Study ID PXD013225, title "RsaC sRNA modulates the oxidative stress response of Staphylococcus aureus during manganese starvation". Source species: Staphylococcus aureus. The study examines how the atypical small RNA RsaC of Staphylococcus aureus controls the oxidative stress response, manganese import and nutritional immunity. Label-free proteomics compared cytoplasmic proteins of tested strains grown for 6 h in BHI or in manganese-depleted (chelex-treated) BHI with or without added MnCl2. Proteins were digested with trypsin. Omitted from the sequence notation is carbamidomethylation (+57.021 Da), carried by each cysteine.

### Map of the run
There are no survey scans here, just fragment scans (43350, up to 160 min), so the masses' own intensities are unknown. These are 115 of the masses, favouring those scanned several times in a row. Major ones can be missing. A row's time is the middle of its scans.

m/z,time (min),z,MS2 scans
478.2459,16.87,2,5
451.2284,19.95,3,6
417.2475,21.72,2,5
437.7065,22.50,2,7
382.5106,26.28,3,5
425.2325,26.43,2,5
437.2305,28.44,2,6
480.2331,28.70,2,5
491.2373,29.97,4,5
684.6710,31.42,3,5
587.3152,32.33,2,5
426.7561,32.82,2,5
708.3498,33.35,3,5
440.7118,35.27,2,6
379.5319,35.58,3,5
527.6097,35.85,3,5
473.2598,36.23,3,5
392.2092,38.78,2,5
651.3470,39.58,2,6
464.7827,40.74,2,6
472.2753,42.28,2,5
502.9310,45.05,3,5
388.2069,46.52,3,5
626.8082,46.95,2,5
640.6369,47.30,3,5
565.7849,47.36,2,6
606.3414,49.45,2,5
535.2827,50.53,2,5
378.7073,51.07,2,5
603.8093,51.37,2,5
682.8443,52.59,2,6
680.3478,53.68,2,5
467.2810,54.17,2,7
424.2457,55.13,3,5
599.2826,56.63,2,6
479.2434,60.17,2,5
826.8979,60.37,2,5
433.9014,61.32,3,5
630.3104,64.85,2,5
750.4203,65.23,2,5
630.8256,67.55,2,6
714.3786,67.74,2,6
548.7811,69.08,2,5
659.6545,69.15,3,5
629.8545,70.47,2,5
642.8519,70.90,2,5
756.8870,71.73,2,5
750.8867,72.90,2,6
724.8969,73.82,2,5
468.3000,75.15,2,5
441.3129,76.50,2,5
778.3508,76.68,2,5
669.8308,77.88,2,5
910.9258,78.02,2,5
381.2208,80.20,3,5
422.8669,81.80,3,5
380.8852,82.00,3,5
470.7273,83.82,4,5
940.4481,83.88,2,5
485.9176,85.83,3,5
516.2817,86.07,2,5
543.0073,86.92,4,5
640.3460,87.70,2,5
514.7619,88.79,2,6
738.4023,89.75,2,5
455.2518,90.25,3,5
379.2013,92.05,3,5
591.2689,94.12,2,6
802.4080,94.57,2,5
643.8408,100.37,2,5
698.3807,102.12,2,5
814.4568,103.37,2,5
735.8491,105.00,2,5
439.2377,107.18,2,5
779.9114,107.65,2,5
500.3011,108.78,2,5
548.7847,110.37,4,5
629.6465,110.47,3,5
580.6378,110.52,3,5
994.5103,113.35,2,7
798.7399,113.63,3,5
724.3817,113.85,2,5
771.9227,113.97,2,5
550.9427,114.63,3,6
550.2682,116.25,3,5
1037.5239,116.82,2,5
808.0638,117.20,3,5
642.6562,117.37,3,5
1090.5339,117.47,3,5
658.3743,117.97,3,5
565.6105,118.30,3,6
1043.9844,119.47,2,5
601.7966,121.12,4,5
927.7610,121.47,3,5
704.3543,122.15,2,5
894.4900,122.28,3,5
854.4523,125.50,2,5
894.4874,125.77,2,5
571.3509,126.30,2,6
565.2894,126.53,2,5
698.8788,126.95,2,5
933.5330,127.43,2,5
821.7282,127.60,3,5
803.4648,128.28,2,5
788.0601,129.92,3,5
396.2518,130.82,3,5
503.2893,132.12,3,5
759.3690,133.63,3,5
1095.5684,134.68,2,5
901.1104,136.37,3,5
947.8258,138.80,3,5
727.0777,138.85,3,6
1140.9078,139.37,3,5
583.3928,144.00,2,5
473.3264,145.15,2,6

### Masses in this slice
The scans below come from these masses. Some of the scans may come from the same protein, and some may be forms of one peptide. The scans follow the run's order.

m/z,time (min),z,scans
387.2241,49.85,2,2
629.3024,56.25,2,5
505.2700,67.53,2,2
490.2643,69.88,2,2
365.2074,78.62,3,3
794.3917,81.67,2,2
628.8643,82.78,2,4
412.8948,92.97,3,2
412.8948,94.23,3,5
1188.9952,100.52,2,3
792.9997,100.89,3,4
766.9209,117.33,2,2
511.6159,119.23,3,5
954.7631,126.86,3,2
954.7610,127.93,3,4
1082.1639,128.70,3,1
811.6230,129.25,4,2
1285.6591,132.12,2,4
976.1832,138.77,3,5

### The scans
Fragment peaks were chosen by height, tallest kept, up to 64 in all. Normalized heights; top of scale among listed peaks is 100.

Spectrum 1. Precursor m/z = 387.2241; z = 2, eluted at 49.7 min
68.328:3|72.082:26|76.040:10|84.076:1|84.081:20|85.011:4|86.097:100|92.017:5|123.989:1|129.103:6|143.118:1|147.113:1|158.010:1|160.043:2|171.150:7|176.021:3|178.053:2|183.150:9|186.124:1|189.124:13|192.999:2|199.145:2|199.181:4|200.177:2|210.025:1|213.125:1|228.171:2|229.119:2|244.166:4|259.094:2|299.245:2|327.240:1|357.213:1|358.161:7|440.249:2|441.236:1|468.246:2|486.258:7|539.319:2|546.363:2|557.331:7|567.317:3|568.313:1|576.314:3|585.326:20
Best match: KVEEVLG
Reliability: 99%
Alternative assignments: none
Source protein: Large ribosomal subunit protein uL4 (rplD, P61058)
Fragment ions:
86.097  immonium L/I
72.082  immonium V
84.081  immonium K-NH3
585.326  b5
189.124  y2
76.040  y1
358.161  VEE internal
486.258  b4
557.331  a5
567.317  b5-H2O
259.094  EE internal
200.177  a2
468.246  b4-H2O
228.171  b2
229.119  VE internal
357.213  b3

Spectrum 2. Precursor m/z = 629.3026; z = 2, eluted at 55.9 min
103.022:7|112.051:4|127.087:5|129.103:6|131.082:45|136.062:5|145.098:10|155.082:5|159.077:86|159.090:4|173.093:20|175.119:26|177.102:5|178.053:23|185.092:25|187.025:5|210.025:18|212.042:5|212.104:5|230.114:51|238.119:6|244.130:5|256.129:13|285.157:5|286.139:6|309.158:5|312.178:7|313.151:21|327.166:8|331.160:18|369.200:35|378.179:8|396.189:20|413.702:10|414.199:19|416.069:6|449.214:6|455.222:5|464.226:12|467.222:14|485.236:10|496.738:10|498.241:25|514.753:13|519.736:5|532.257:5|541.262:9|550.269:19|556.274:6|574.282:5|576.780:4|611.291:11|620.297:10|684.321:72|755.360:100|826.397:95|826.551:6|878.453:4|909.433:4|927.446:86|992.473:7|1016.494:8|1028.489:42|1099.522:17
Best match: SAATTAAWEGHR
Reliability: 99%
Alternative assignments: none
Source protein: Elongation factor G (fusA, P68790)
Fragment ions:
755.360  y6
826.397  y7
159.077  b2
927.446  y8
684.321  y5
230.114  b3
131.082  a2
1028.489  y9
369.200  y3
175.119  y1
498.241  y4
313.151  b4-H2O
173.093  AT internal
414.199  b5-H2O
550.269  y10 2+
331.160  b4
1099.522  y10
514.753  y9 2+
464.226  y8 2+
485.236  b6-H2O
145.098  AT-CO internal
620.297  prec-H2O 2+
413.702  y7 2+
541.262  y10-H2O 2+
378.179  y6 2+
312.178  y2
556.274  b7-H2O
574.282  b7
212.104  b3-H2O
455.222  y8-H2O 2+
155.082  AT-H2O internal
244.130  AAT internal
159.090  immonium W
576.780  y11-H2O 2+
909.433  y8-H2O

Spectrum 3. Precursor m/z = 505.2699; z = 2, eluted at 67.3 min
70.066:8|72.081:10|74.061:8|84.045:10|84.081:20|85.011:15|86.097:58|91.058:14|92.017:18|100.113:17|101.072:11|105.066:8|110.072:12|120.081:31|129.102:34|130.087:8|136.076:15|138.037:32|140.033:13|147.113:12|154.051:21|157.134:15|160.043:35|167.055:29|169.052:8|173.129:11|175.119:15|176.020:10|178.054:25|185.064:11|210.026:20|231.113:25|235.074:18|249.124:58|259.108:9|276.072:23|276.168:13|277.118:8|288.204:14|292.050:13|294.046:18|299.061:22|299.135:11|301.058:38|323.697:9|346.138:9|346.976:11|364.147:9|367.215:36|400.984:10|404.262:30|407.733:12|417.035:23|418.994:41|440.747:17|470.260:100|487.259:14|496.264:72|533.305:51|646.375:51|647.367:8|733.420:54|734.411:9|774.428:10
Best match: EFSLEKTR
Reliability: 99%
Alternative assignments: none
Source protein: Elongation factor G (fusA, P68790)
Fragment ions:
496.264  prec-H2O 2+
249.124  a2
86.097  immonium L/I
733.420  y6
533.305  y4
367.215  y6 2+
120.081  immonium F
404.262  y3
84.081  immonium K-NH3
440.747  y7 2+
175.119  y1
276.168  y2
84.045  immonium E-H2O
323.697  y5 2+
259.108  b2-H2O
364.147  b3
346.138  b3-H2O
277.118  b2
74.061  immonium T

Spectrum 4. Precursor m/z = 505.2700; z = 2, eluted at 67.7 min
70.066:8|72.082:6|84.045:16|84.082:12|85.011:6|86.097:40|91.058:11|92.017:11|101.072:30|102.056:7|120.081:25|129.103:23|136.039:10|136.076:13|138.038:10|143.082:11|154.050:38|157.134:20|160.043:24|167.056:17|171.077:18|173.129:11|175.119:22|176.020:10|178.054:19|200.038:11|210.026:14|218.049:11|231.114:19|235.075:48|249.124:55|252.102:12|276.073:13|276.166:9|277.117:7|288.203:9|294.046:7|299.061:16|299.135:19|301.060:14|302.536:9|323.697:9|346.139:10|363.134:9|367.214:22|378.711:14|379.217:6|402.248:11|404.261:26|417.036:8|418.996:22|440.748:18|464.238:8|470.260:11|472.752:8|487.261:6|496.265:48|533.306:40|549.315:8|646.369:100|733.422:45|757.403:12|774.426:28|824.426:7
The same precursor as scan 3 and at about the same time. The peaks in common include that scan's y1, y2, y3, y4, y5 2+, y6, y6 2+ and y7 2+.
Best match: EFSLEKTR
Reliability: 99%
Alternative assignments: none
Source protein: Elongation factor G (fusA, P68790)
Fragment ions:
249.124  a2
496.265  prec-H2O 2+
733.422  y6
533.306  y4
86.097  immonium L/I
404.261  y3
120.081  immonium F
175.119  y1
367.214  y6 2+
440.748  y7 2+
84.045  immonium E-H2O
84.082  immonium K-NH3
346.139  b3-H2O
276.166  y2
323.697  y5 2+
102.056  a1
277.117  b2
Another precursor seems to contribute: SM(ox)QPFGGIR, charge 2, m/z 504.75; its peaks: b2 235.075, y2 288.203, b3 363.134, y4 402.248, y5 549.315, y6 646.369, y7 774.426

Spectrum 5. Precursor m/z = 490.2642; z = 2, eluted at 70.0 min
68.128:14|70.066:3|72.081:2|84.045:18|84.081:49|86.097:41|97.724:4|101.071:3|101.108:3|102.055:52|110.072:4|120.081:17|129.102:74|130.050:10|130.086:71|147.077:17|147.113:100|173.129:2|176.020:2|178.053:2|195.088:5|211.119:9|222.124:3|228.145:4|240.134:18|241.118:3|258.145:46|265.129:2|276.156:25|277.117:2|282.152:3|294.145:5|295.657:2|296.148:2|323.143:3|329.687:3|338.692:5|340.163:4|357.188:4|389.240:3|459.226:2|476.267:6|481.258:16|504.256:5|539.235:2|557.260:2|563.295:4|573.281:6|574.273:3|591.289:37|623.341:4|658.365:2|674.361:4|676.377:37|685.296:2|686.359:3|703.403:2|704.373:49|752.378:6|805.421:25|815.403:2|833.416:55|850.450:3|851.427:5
Best match: AREFSLEK
Reliability: 99%
Alternative assignments: none
Source protein: Elongation factor G (fusA, P68790)
Fragment ions:
147.113  y1
129.102  y1-H2O
130.086  y1-NH3
833.416  b7
102.055  immonium E
704.373  b6
84.081  immonium K-NH3
258.145  y2-H2O
86.097  immonium L/I
591.289  b5
676.377  a6
805.421  a7
276.156  y2
84.045  immonium E-H2O
120.081  immonium F
481.258  prec-H2O 2+
211.119  b2-NH3
573.281  b5-H2O
476.267  y4
752.378  y6
504.256  b4
357.188  b3
340.163  b3-NH3
563.295  a5
623.341  y5
228.145  b2
389.240  y3
101.108  immonium K
686.359  b6-H2O
296.148  b5 2+
815.403  b7-H2O
277.117  EF internal

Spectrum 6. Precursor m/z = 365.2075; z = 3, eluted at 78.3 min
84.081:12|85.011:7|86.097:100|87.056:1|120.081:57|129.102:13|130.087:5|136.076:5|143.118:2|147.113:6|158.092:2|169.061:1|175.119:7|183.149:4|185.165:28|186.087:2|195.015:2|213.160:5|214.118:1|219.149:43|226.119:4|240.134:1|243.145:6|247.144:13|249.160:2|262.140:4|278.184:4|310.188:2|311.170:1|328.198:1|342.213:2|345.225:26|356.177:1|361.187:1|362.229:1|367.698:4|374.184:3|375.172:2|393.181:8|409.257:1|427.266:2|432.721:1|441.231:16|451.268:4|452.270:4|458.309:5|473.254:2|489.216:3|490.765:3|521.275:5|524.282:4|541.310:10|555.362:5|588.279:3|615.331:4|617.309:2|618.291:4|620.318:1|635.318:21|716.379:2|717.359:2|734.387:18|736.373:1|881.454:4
Best match: IVFVNKMDK
Reliability: 99%
Alternative assignments: none
Source protein: Elongation factor G (fusA, P68790)
Fragment ions:
86.097  immonium L/I
120.081  immonium F
219.149  VF-CO internal
185.165  a2
635.318  y5
734.387  y6
441.231  y7 2+
247.144  VF internal
129.102  y1-H2O
84.081  immonium K-NH3
393.181  y3
147.113  y1
243.145  NK internal
213.160  b2
130.087  y1-NH3
521.275  y4
262.140  y2
881.454  y7
367.698  y6 2+
618.291  y5-NH3
374.184  NKM internal
489.216  NKMD internal
490.765  y8 2+
473.254  VNKM internal
375.172  y3-H2O
342.213  VNK internal
617.309  y5-H2O
717.359  y6-NH3
716.379  y6-H2O
87.056  immonium N
432.721  y7-NH3 2+
361.187  FVN internal
214.118  VN internal
Another precursor seems to contribute: GQKINPIGLR, charge 3, m/z 365.89; its peaks: y1 175.119, b2 186.087, y3 345.225, b4 427.266, y4 458.309, b5 541.310, y5 555.362

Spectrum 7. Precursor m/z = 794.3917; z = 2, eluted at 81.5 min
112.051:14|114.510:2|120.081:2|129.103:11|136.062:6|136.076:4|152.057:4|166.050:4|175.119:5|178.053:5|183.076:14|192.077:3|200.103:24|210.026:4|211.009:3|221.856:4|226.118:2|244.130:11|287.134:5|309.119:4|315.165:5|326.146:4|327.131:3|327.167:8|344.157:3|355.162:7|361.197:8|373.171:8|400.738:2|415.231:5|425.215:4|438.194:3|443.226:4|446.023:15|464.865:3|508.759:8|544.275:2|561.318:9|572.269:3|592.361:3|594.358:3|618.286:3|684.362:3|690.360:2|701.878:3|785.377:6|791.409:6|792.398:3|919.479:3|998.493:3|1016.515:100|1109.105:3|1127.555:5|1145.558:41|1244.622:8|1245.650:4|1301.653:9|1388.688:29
Best match: AQSGVEPQTETVWR
Reliability: 99%
Alternative assignments: none
Source protein: Elongation factor G (fusA, P68790)
Fragment ions:
1016.515  y8
1145.558  y9
1388.688  y12
200.103  b2
183.076  b2-NH3
244.130  SGV internal
1301.653  y11
561.318  y4
373.171  SGVE internal
508.759  y8 2+
361.197  y2
327.167  PQT internal
1244.622  y10
355.162  EPQ internal
785.377  prec-H2O 2+
791.409  y6
287.134  b3
415.231  a5
1127.555  y9-H2O
175.119  y1
326.146  b4-H2O
443.226  b5
425.215  b5-H2O
327.131  b4-NH3
572.269  b6
919.479  y7
998.493  y8-H2O
344.157  b4
690.360  y5
226.118  PQ internal
544.275  a6

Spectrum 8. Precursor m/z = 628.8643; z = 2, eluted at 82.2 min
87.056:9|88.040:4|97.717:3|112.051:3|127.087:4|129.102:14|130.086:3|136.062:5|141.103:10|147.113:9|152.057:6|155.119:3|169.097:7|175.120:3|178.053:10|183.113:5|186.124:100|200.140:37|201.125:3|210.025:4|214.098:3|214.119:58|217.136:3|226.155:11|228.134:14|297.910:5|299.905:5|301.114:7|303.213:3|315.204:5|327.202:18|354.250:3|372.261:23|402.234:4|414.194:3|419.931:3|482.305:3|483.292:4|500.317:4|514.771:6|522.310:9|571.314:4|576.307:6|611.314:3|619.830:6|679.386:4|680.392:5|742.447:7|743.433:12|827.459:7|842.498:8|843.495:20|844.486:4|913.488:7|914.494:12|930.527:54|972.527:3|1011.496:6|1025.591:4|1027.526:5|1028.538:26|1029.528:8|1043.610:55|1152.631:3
Best match: NVLSTLEQPKK
Reliability: 99%
Alternative assignments: none
Source protein: Large ribosomal subunit protein uL4 (rplD, P61058)
Fragment ions:
186.124  a2
214.119  b2
1043.610  y9
930.527  y8
372.261  y3
843.495  y7
327.202  b3
129.102  y1-H2O
226.155  PK internal
522.310  y9 2+
87.056  a1
147.113  y1
742.447  y6
183.113  LS-H2O internal
483.292  y4-NH3
1025.591  y9-H2O
500.317  y4
130.086  y1-NH3
201.125  LS internal
354.250  y3-H2O

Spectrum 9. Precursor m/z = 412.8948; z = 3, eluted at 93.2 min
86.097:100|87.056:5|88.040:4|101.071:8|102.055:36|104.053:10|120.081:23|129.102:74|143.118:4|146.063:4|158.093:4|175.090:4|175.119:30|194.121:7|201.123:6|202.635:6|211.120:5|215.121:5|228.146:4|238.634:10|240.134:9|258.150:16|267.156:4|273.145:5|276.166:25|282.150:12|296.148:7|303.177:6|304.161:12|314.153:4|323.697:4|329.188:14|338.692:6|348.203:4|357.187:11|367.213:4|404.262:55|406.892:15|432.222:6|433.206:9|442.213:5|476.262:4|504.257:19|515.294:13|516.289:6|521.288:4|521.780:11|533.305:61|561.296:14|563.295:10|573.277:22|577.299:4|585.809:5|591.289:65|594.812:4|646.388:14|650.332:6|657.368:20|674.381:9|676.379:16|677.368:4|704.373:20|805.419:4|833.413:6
Against scan 4, this peptide measures about 227.14 Da heavier. Shared peaks include scan 4's y1, y2, y3, y4, y5 2+ and y6 2+. Moved by the same mass: scan 4's b2 to 504.257 (b4 here).
Best match: AREFSLEKTR
Reliability: 99%
Alternative assignments: none
Source protein: Elongation factor G (fusA, P68790)
Fragment ions:
86.097  immonium L/I
591.289  b5
533.305  y4
404.262  y3
102.055  immonium E
175.119  y1
276.166  y2
120.081  immonium F
573.277  b5-H2O
704.373  b6
504.257  b4
676.379  a6
258.150  y4-H2O 2+
406.892  prec-H2O 3+
646.388  y5
515.294  y4-H2O
357.187  b3
563.295  a5
194.121  y3-NH3 2+
296.148  b5 2+
833.413  b7
202.635  y3 2+
201.123  SL internal
211.120  b2-NH3
323.697  y5 2+
805.419  a7
476.262  a4
267.156  y4 2+
228.146  b2
367.213  y6 2+
158.093  y1-NH3

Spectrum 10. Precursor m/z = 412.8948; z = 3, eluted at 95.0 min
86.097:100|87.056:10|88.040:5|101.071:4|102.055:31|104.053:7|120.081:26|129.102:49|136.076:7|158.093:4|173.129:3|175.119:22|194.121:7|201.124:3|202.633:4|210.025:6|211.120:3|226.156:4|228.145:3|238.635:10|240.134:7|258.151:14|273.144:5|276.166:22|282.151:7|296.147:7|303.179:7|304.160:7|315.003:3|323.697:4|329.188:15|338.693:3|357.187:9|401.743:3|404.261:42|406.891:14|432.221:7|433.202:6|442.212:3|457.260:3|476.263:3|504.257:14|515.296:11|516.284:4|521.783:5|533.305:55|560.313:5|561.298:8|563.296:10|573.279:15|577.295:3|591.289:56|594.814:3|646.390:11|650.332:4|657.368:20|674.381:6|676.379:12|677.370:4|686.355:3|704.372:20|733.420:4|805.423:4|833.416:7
Same precursor as scan 9, but 2 min later. Shared peaks include that scan's b7, y1, y2, y3, y3 2+, y4, y5 and y5 2+.
Best match: AREFSLEKTR
Reliability: 99%
Alternative assignments: none
Source protein: Elongation factor G (fusA, P68790)
Fragment ions:
86.097  immonium L/I
591.289  b5
533.305  y4
404.261  y3
102.055  immonium E
120.081  immonium F
175.119  y1
276.166  y2
704.372  b6
573.279  b5-H2O
258.151  y4-H2O 2+
406.891  prec-H2O 3+
504.257  b4
676.379  a6
646.390  y5
515.296  y4-H2O
563.296  a5
357.187  b3
296.147  b5 2+
194.121  y3-NH3 2+
833.416  b7
323.697  y5 2+
202.633  y3 2+
733.420  y6
805.423  a7
158.093  y1-NH3
173.129  SL-CO internal
211.120  b2-NH3
476.263  a4
201.124  SL internal
228.145  b2

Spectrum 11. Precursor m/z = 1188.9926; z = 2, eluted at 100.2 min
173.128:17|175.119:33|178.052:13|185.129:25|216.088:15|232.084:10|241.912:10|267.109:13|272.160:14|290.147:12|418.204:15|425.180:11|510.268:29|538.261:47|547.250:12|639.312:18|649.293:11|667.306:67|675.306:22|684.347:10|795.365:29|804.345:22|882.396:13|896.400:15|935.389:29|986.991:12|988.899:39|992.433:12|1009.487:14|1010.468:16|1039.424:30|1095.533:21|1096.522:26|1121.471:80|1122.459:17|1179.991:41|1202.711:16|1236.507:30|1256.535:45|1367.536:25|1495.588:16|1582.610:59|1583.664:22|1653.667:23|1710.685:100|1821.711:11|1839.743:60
Best match: IGETHEGASQMDWMEQEQDR
Reliability: 99%
Alternative assignments: none
Source protein: Elongation factor G (fusA, P68790)
Fragment ions:
1710.685  y14
1121.471  y8
667.306  b6
1839.743  y15
1582.610  y12
538.261  b5
1256.535  b12
1179.991  prec-H2O 2+
988.899  y16 2+
175.119  y1
1039.424  y17 2+
1236.507  y9
795.365  b8
935.389  y7
510.268  a5
1367.536  y10
1653.667  y13
675.306  y5
804.345  y6
639.312  a6
1495.588  y11
1010.468  b10
418.204  y3
272.160  a3
267.109  HE internal
882.396  b9
290.147  y2
992.433  b10-H2O
547.250  y4
425.180  GETH internal
1821.711  y15-H2O
649.293  b6-H2O

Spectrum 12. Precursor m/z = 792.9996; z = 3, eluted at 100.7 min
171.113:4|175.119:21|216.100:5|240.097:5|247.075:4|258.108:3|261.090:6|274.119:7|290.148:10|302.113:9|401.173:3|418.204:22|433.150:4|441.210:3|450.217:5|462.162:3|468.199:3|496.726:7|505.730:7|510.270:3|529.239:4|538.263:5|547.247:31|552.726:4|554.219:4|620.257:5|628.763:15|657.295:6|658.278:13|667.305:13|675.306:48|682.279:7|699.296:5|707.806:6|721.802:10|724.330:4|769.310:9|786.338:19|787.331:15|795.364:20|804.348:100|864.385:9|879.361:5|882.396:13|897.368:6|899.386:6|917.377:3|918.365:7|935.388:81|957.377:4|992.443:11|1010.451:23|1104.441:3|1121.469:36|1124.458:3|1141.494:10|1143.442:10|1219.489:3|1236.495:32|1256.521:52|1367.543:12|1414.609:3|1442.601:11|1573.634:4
The same neutral mass as scan 11, in a different charge state. The peaks in common include scan 11's y3, y4, y5, y6, y7, y8, y9 and y10.
Best match: IGETHEGASQMDWMEQEQDR
Reliability: 99%
Alternative assignments: none
Source protein: Elongation factor G (fusA, P68790)
Fragment ions:
804.348  y6
935.388  y7
1256.521  b12
675.306  y5
1121.469  y8
1236.495  y9
547.247  y4
1010.451  b10
418.204  y3
175.119  y1
795.364  b8
786.338  y6-H2O
628.763  b12 2+
787.331  b14 2+
882.396  b9
667.305  b6
658.278  y5-NH3
1367.543  y10
992.443  b10-H2O
1442.601  b13
290.148  y2
1141.494  b11
721.802  b13 2+
302.113  DW internal
864.385  b9-H2O
274.119  DW-CO internal
496.726  b10-H2O 2+
505.730  b10 2+
918.365  y7-NH3
261.090  ME internal
657.295  y5-H2O
538.263  b5
620.257  b12-NH3 2+
240.097  EQ-H2O internal
216.100  SQ internal
247.075  MD internal
171.113  b2
724.330  b7
529.239  y4-H2O
1573.634  b14
552.726  y8-NH3 2+
1414.609  a13
258.108  EQ internal
1104.441  y8-NH3
462.162  SQMD internal
510.270  a5
401.173  y3-NH3
1124.458  b11-NH3
468.199  y7 2+
917.377  y7-H2O

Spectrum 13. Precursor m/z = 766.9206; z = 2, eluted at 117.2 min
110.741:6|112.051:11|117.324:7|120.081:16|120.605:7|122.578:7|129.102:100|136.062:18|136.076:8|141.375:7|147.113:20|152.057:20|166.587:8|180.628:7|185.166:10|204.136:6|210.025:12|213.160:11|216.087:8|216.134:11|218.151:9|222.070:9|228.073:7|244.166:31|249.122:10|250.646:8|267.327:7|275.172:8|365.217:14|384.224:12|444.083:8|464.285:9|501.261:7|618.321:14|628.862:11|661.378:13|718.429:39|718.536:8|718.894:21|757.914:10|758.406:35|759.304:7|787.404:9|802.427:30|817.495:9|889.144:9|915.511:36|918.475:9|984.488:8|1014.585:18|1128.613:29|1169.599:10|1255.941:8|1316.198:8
Best match: EFKNVLSTLEQPK
Reliability: 99%
Alternative assignments: none
Source protein: Large ribosomal subunit protein uL4 (rplD, P61058)
Fragment ions:
129.102  y1-H2O
915.511  y8
758.406  prec-NH3 2+
244.166  y2
802.427  y7
1128.613  y10
147.113  y1
1014.585  y9
120.081  immonium F
618.321  b5
628.862  y11 2+
249.122  a2
757.914  prec-H2O 2+
501.261  y4

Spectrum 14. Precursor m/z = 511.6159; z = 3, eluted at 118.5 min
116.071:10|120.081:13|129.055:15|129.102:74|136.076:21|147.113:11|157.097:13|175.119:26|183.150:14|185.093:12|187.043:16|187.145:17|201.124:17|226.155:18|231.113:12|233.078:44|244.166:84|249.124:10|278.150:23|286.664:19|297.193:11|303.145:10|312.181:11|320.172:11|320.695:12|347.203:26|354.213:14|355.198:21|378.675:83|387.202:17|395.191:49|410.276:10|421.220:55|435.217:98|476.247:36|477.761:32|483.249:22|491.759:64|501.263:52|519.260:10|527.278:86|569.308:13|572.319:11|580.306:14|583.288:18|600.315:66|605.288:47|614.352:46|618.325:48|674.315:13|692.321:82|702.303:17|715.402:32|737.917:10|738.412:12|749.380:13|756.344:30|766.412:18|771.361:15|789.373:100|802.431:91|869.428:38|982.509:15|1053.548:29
Same neutral mass as scan 13, in a different charge state. The peaks in common include that scan's b5, y1, y2, y4 and y7.
Best match: EFKNVLSTLEQPK
Reliability: 99%
Alternative assignments: none
Source protein: Large ribosomal subunit protein uL4 (rplD, P61058)
Fragment ions:
802.431  y7
244.166  y2
129.102  y1-H2O
600.315  b5-H2O
501.263  y4
618.325  b5
614.352  y5
715.402  y6
355.198  y3-NH3
226.155  y2-H2O
387.202  b3-H2O
354.213  y3-H2O
120.081  immonium F
147.113  y1
519.260  b4
249.124  a2
Another precursor seems to contribute: YRPHSDIIAVTPSEETAR, charge 4, m/z 511.26; its peaks: y1 175.119, b2 320.172, y3 347.203, y4 476.247, y5 605.288, y6 692.321, b6 756.344, y7 789.373, b7 869.428, b8 982.509, b9 1053.548

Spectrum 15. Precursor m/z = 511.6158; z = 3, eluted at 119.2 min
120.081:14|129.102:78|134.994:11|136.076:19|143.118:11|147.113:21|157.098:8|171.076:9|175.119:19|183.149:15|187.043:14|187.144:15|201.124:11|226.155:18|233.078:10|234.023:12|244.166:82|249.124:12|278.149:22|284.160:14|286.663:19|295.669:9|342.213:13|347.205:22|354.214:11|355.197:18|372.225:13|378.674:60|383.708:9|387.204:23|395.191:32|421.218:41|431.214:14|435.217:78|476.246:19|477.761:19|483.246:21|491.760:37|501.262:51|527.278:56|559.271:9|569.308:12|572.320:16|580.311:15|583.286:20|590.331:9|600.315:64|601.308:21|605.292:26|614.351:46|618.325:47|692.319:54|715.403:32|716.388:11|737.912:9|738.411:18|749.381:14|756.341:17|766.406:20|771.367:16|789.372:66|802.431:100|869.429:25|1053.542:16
Same precursor as scan 14. Shared peaks include scan 14's b5, y1, y2, y4, y5, y6 and y7.
Best match: EFKNVLSTLEQPK
Reliability: 99%
Alternative assignments: none
Source protein: Large ribosomal subunit protein uL4 (rplD, P61058)
Fragment ions:
802.431  y7
244.166  y2
129.102  y1-H2O
600.315  b5-H2O
501.262  y4
618.325  b5
614.351  y5
715.403  y6
387.204  b3-H2O
147.113  y1
226.155  y2-H2O
355.197  y3-NH3
431.214  STLE internal
120.081  immonium F
372.225  y3
342.213  KNV internal
249.124  a2
354.214  y3-H2O
590.331  a5

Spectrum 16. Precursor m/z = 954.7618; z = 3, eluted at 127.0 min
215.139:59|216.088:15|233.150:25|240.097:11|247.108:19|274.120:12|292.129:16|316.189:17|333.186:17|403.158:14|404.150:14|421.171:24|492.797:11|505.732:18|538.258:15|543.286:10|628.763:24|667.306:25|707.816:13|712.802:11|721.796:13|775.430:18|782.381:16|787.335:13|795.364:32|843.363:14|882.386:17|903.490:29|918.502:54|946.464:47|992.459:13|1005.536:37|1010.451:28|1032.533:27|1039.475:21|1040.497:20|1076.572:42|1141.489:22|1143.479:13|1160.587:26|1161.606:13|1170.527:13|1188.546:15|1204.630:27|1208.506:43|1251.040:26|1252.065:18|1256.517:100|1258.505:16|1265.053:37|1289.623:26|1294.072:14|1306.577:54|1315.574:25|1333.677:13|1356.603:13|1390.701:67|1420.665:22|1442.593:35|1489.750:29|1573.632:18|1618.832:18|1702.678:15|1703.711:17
Against scan 12, the neutral mass is about 485.29 Da heavier. Shared peaks include that scan's b10 2+, b11, b12, b12 2+, b13, b13 2+, b14 and b14 2+. Shifted by that mass: scan 12's y2 to 775.430 (y7 here), y3 to 903.490 (y8 here), y4 to 1032.533 (y9 here), y5 to 1160.587 (y10 here), y6 to 1289.623 (y11 here).
Best match: IGETHEGASQMDWMEQEQDRGITIT
Reliability: 99%
Alternative assignments: none
Source protein: Elongation factor G (fusA, P68790)
Fragment ions:
1256.517  b12
215.139  y2-H2O
1306.577  b23-H2O 2+
1208.506  b21 2+
1265.053  b22 2+
1442.593  b13
795.364  b8
903.490  y8
1010.451  b10
1032.533  y9
1289.623  y11
1160.587  y10
1315.574  b23 2+
667.306  b6
233.150  y2
628.763  b12 2+
1141.489  b11
1420.665  y12
505.732  b10 2+
1573.632  b14
775.430  y7
882.386  b9
316.189  y3-H2O
538.258  b5
1702.678  b15
721.796  b13 2+
787.335  b14 2+
992.459  b10-H2O
712.802  b13-H2O 2+

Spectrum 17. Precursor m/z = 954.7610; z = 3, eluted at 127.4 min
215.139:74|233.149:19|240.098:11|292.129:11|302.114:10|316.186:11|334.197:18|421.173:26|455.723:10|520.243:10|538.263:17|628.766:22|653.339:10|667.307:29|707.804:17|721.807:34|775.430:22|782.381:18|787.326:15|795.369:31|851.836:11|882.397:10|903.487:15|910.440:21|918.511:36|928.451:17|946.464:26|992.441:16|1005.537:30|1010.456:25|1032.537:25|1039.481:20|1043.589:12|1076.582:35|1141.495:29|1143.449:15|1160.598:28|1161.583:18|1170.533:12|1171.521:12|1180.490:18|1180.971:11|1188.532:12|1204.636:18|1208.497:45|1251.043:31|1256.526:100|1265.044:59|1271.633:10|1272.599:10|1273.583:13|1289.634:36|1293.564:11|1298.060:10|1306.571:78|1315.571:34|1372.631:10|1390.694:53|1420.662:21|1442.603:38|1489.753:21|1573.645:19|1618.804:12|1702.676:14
Same precursor as scan 16 and at about the same time. Recurring here: scan 16's b23 2+, y2, y7, y8, y9, y10, y11 and y12.
Best match: IGETHEGASQMDWMEQEQDRGITIT
Reliability: 99%
Alternative assignments: none
Source protein: Elongation factor G (fusA, P68790)
Fragment ions:
1256.526  b12
1306.571  b23-H2O 2+
215.139  y2-H2O
1265.044  b22 2+
1208.497  b21 2+
1442.603  b13
1289.634  y11
1315.571  b23 2+
721.807  b13 2+
795.369  b8
1141.495  b11
667.307  b6
1160.598  y10
1032.537  y9
1010.456  b10
775.430  y7
628.766  b12 2+
1420.662  y12
1573.645  b14
233.149  y2
334.197  y3
538.263  b5
992.441  b10-H2O
787.326  b14 2+
903.487  y8
1702.676  b15
316.186  y3-H2O
851.836  b15 2+
882.397  b9
302.114  DW internal
1272.599  y11-NH3
1271.633  y11-H2O

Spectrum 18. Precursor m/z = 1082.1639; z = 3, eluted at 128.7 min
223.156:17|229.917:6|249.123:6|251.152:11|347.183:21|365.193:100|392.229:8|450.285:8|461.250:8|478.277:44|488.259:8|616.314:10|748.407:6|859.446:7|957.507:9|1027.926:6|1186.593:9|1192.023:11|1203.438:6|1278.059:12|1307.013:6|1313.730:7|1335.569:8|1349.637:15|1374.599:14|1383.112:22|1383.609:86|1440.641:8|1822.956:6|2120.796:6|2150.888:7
Best match: NIHIPNGDADDM(ox)NAEASIYNDVLEQQGQR with an M+1 precursor
Reliability: 85%
Alternative assignments: none
Source protein: Glucosamine-6-phosphate deaminase (nagB, A0A8G2HYG1)
Fragment ions:
365.193  b3
1383.609  y25 2+
478.277  b4
347.183  b3-H2O
223.156  IH-CO internal
1349.637  y11
1374.599  y25-H2O 2+
1278.059  y23 2+
1192.023  y21 2+
251.152  IH internal
616.314  y5
957.507  y8
1186.593  y10
488.259  y4
461.250  b4-NH3
450.285  a4

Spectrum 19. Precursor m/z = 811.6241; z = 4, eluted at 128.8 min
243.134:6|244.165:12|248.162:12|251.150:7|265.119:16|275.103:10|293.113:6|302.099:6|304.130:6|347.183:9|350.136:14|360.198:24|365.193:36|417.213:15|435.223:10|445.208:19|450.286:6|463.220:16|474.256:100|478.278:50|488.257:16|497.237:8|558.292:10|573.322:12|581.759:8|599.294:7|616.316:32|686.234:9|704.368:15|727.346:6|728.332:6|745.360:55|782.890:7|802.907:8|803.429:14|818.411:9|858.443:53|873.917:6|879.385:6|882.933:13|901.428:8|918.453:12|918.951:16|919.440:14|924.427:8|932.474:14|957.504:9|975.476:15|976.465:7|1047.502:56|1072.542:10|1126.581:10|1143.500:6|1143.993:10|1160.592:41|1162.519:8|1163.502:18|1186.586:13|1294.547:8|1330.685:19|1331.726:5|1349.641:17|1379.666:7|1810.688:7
Best match: NIHIPNGDADDMNAEASKYNDVLEQQGQR with an M+1 precursor
Reliability: 90%
Alternative assignments: none
Source protein: Glucosamine-6-phosphate deaminase (nagB, P65512)
Fragment ions:
1047.502  b10
745.360  y6
858.443  y7
478.278  b4
365.193  b3
616.316  y5
360.198  y3
1349.641  y11
918.951  y16 2+ isotope
488.257  y4
975.476  y17 2+
932.474  b9
1186.586  y10
882.933  y15 2+
918.453  y16 2+
1143.993  b21 2+ isotope
1072.542  y9
347.183  b3-H2O
957.504  y8
818.411  y14 2+
1162.519  b11
581.759  b11 2+
599.294  y5-NH3
782.890  y13 2+
251.150  IH internal
728.332  y6-NH3
873.917  y15-H2O 2+
450.286  a4
727.346  y6-H2O
302.099  DAD internal
1143.500  b21 2+
243.134  LE internal

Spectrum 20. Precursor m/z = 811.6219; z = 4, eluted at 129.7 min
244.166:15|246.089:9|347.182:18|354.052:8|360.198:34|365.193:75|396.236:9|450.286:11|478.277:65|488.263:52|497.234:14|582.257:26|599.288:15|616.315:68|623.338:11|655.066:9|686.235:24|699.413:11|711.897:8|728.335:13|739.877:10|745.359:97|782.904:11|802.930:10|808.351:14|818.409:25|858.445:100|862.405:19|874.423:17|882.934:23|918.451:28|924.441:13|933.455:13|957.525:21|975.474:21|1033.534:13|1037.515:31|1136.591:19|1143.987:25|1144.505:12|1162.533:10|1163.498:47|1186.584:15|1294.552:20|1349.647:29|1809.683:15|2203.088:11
Best match: NIHIPNGDADDMNAEASKYNDVLEQQGQR with an M+1 precursor
Reliability: 90%
Alternative assignments: none
Source protein: Glucosamine-6-phosphate deaminase (nagB, P65512)
Fragment ions:
858.445  y7
745.359  y6
365.193  b3
616.315  y5
478.277  b4
488.263  y4
360.198  y3
1349.647  y11
918.451  y16 2+
818.409  y14 2+
882.934  y15 2+
975.474  y17 2+
957.525  y8
347.182  b3-H2O
874.423  y15-NH3 2+
1186.584  y10
599.288  y5-NH3
728.335  y6-NH3
1144.505  b11-H2O
782.904  y13 2+
450.286  a4
1162.533  b11
246.089  MN internal

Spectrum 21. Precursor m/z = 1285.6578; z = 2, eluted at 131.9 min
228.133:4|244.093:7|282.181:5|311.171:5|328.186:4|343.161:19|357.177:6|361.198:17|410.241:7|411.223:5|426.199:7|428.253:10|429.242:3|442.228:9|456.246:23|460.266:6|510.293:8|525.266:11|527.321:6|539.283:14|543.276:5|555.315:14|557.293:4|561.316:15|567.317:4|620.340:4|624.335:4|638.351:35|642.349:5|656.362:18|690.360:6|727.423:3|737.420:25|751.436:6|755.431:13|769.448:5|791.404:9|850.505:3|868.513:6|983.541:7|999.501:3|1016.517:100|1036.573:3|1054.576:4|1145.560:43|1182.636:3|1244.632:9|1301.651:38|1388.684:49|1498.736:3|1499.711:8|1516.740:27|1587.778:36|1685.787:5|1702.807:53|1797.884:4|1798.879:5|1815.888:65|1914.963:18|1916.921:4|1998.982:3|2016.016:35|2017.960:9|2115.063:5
Against scan 7, the neutral mass is about 982.53 Da heavier. Recurring here: scan 7's y4, y5, y6, y8, y9, y10, y11 and y12. Moved by the same mass: that scan's b2 to 1182.636 (b12 here).
Best match: VLDGAVTVLDAQSGVEPQTETVWR
Reliability: 99%
Alternative assignments: none
Source protein: Elongation factor G (fusA, P68790)
Fragment ions:
1016.517  y8
1815.888  y16
1702.807  y15
1388.684  y12
1145.560  y9
1301.651  y11
1587.778  y14
2016.016  y18
638.351  b7-H2O
1516.740  y13
737.420  b8-H2O
456.246  b5
343.161  DGAV internal
1914.963  y17
656.362  b7
361.198  y2
561.316  y4
555.315  b6
755.431  b8
428.253  a5
791.404  y6
1244.632  y10
1499.711  y13-NH3
244.093  DGA internal
983.541  b10
460.266  y3
527.321  a6
357.177  LDGA internal
868.513  b9
690.360  y5
1798.879  y16-H2O isotope
1685.787  y15-NH3
2115.063  y19
1797.884  y16-H2O
328.186  b3
1054.576  b11
228.133  GAV internal
1498.736  y13-H2O
1182.636  b12
850.505  b9-H2O
1998.982  y18-NH3
1036.573  b11-H2O

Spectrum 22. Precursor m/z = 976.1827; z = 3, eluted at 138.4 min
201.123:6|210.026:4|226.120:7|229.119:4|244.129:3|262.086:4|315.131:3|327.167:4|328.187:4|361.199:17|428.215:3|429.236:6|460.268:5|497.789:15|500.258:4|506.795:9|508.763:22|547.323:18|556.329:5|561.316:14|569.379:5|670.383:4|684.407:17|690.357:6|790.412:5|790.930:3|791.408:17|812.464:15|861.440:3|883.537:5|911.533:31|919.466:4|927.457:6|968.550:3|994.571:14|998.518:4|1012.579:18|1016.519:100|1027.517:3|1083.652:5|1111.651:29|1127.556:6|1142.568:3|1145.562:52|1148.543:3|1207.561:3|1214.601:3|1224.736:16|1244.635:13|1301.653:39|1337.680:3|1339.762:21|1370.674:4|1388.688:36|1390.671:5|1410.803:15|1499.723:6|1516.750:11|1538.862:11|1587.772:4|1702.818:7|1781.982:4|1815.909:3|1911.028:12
Against scan 21, this peptide measures about 356.23 Da heavier. Recurring here: scan 21's y9, y10, y11, y12, y13, y14, y15 and y16. Moved by the same mass: scan 21's b3 to 684.407 (b6 here), b5 to 812.464 (b8 here), b6 to 911.533 (b9 here), b7 to 1012.579 (b10 here), b8 to 1111.651 (b11 here).
Best match: SLRVLDGAVTVLDAQSGVEPQTETVWR
Reliability: 99%
Alternative assignments: none
Source protein: Elongation factor G (fusA, P68790)
Fragment ions:
1016.519  y8
1145.562  y9
1301.653  y11
1388.688  y12
911.533  b9
1111.651  b11
508.763  y8 2+
1339.762  b13
547.323  b11-H2O 2+
1012.579  b10
361.199  y2
684.407  b6
791.408  y6
1224.736  b12
1410.803  b14
497.789  b10-H2O 2+
812.464  b8
561.316  y4
994.571  b10-H2O
1244.635  y10
1911.028  b19
1516.750  y13
1538.862  b15
506.795  b10 2+
1702.818  y15
226.120  PQ internal
1499.723  y13-NH3
690.357  y5
429.236  TVLD internal
201.123  b2
1127.556  y9-H2O
460.268  y3
883.537  a9
1083.652  a11
569.379  b5
556.329  b11 2+
1781.982  b18
229.119  LD internal
1587.772  y14
919.466  y7
998.518  y8-H2O
670.383  b13 2+
327.167  PQT internal
328.187  VLD internal
1370.674  y12-H2O
428.215  LDAQ internal
1815.909  y16
244.129  SGV internal
315.131  DAQ internal

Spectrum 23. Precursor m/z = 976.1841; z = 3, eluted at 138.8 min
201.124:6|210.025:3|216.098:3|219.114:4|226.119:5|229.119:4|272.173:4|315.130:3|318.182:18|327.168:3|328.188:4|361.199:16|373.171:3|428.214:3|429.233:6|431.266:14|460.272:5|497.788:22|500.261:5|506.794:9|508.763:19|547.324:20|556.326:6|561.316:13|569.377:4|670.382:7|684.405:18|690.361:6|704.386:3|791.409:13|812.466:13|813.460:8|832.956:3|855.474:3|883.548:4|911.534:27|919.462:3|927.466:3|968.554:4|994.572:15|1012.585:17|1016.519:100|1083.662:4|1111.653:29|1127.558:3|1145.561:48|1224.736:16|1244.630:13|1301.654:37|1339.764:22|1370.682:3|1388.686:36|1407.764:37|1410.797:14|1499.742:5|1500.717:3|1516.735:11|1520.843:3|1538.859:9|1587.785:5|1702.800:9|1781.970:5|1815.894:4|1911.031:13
The same precursor as scan 22 and at about the same time. Shared peaks include that scan's y9, y10, y11, y12, y13, y14, y15 and y16.
Best match: SLRVLDGAVTVLDAQSGVEPQTETVWR
Reliability: 99%
Alternative assignments: none
Source protein: Elongation factor G (fusA, P68790)
Fragment ions:
1016.519  y8
1145.561  y9
1301.654  y11
1388.686  y12
1111.653  b11
911.534  b9
1339.764  b13
497.788  b10-H2O 2+
547.324  b11-H2O 2+
508.763  y8 2+
684.405  b6
1012.585  b10
361.199  y2
1224.736  b12
994.572  b10-H2O
1410.797  b14
812.466  b8
791.409  y6
1911.031  b19
1244.630  y10
561.316  y4
1516.735  y13
1538.859  b15
506.794  b10 2+
1702.800  y15
670.382  b13 2+
690.361  y5
201.124  b2
556.326  b11 2+
429.233  TVLD internal
1781.970  b18
1587.785  y14
226.119  PQ internal
460.272  y3
1815.894  y16
229.119  LD internal
569.377  b5
1083.662  a11
328.188  VLD internal
919.462  y7
315.130  DAQ internal
1127.558  y9-H2O
1370.682  y12-H2O
327.168  PQT internal
832.956  b17-H2O 2+
428.214  LDAQ internal
216.098  QS internal
373.171  SGVE internal
1520.843  b15-H2O

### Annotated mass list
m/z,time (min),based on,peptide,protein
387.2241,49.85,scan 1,KVEEVLG,rplD
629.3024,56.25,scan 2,SAATTAAWEGHR,fusA
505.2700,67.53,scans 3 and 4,EFSLEKTR,fusA
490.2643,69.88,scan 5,AREFSLEK,fusA
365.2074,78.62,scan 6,IVFVNKMDK,fusA
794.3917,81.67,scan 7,AQSGVEPQTETVWR,fusA
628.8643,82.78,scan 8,NVLSTLEQPKK,rplD
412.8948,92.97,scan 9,AREFSLEKTR,fusA
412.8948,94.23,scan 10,AREFSLEKTR,fusA
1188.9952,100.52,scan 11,IGETHEGASQMDWMEQEQDR,fusA
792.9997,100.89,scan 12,IGETHEGASQMDWMEQEQDR,fusA
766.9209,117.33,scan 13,EFKNVLSTLEQPK,rplD
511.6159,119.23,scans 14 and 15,EFKNVLSTLEQPK,rplD
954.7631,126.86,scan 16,IGETHEGASQMDWMEQEQDRGITIT,fusA
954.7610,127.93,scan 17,IGETHEGASQMDWMEQEQDRGITIT,fusA
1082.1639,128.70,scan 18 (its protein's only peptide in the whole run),NIHIPNGDADDM(ox)NAEASIYNDVLEQQGQR with an M+1 precursor,nagB (rests on one peptide)
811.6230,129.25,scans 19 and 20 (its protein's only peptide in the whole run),NIHIPNGDADDMNAEASKYNDVLEQQGQR with an M+1 precursor,nagB (rests on one peptide)
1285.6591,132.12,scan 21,VLDGAVTVLDAQSGVEPQTETVWR,fusA
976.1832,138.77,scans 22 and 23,SLRVLDGAVTVLDAQSGVEPQTETVWR,fusA

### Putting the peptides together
- Scans 1, 8, 13, 14 and 15: 3 peptides of Large ribosomal subunit protein uL4 (rplD, P61058). These scans cover residues 138-151 and 201-207 of its 207 residues.
- Scans 2, 3, 4, 5, 6, 7, 9, 10, 11, 12, 16, 17, 21, 22 and 23: 10 peptides of Elongation factor G (fusA, P68790). These scans cover residues 2-11, 40-76, 95-121 and 131-139 of its 693 residues.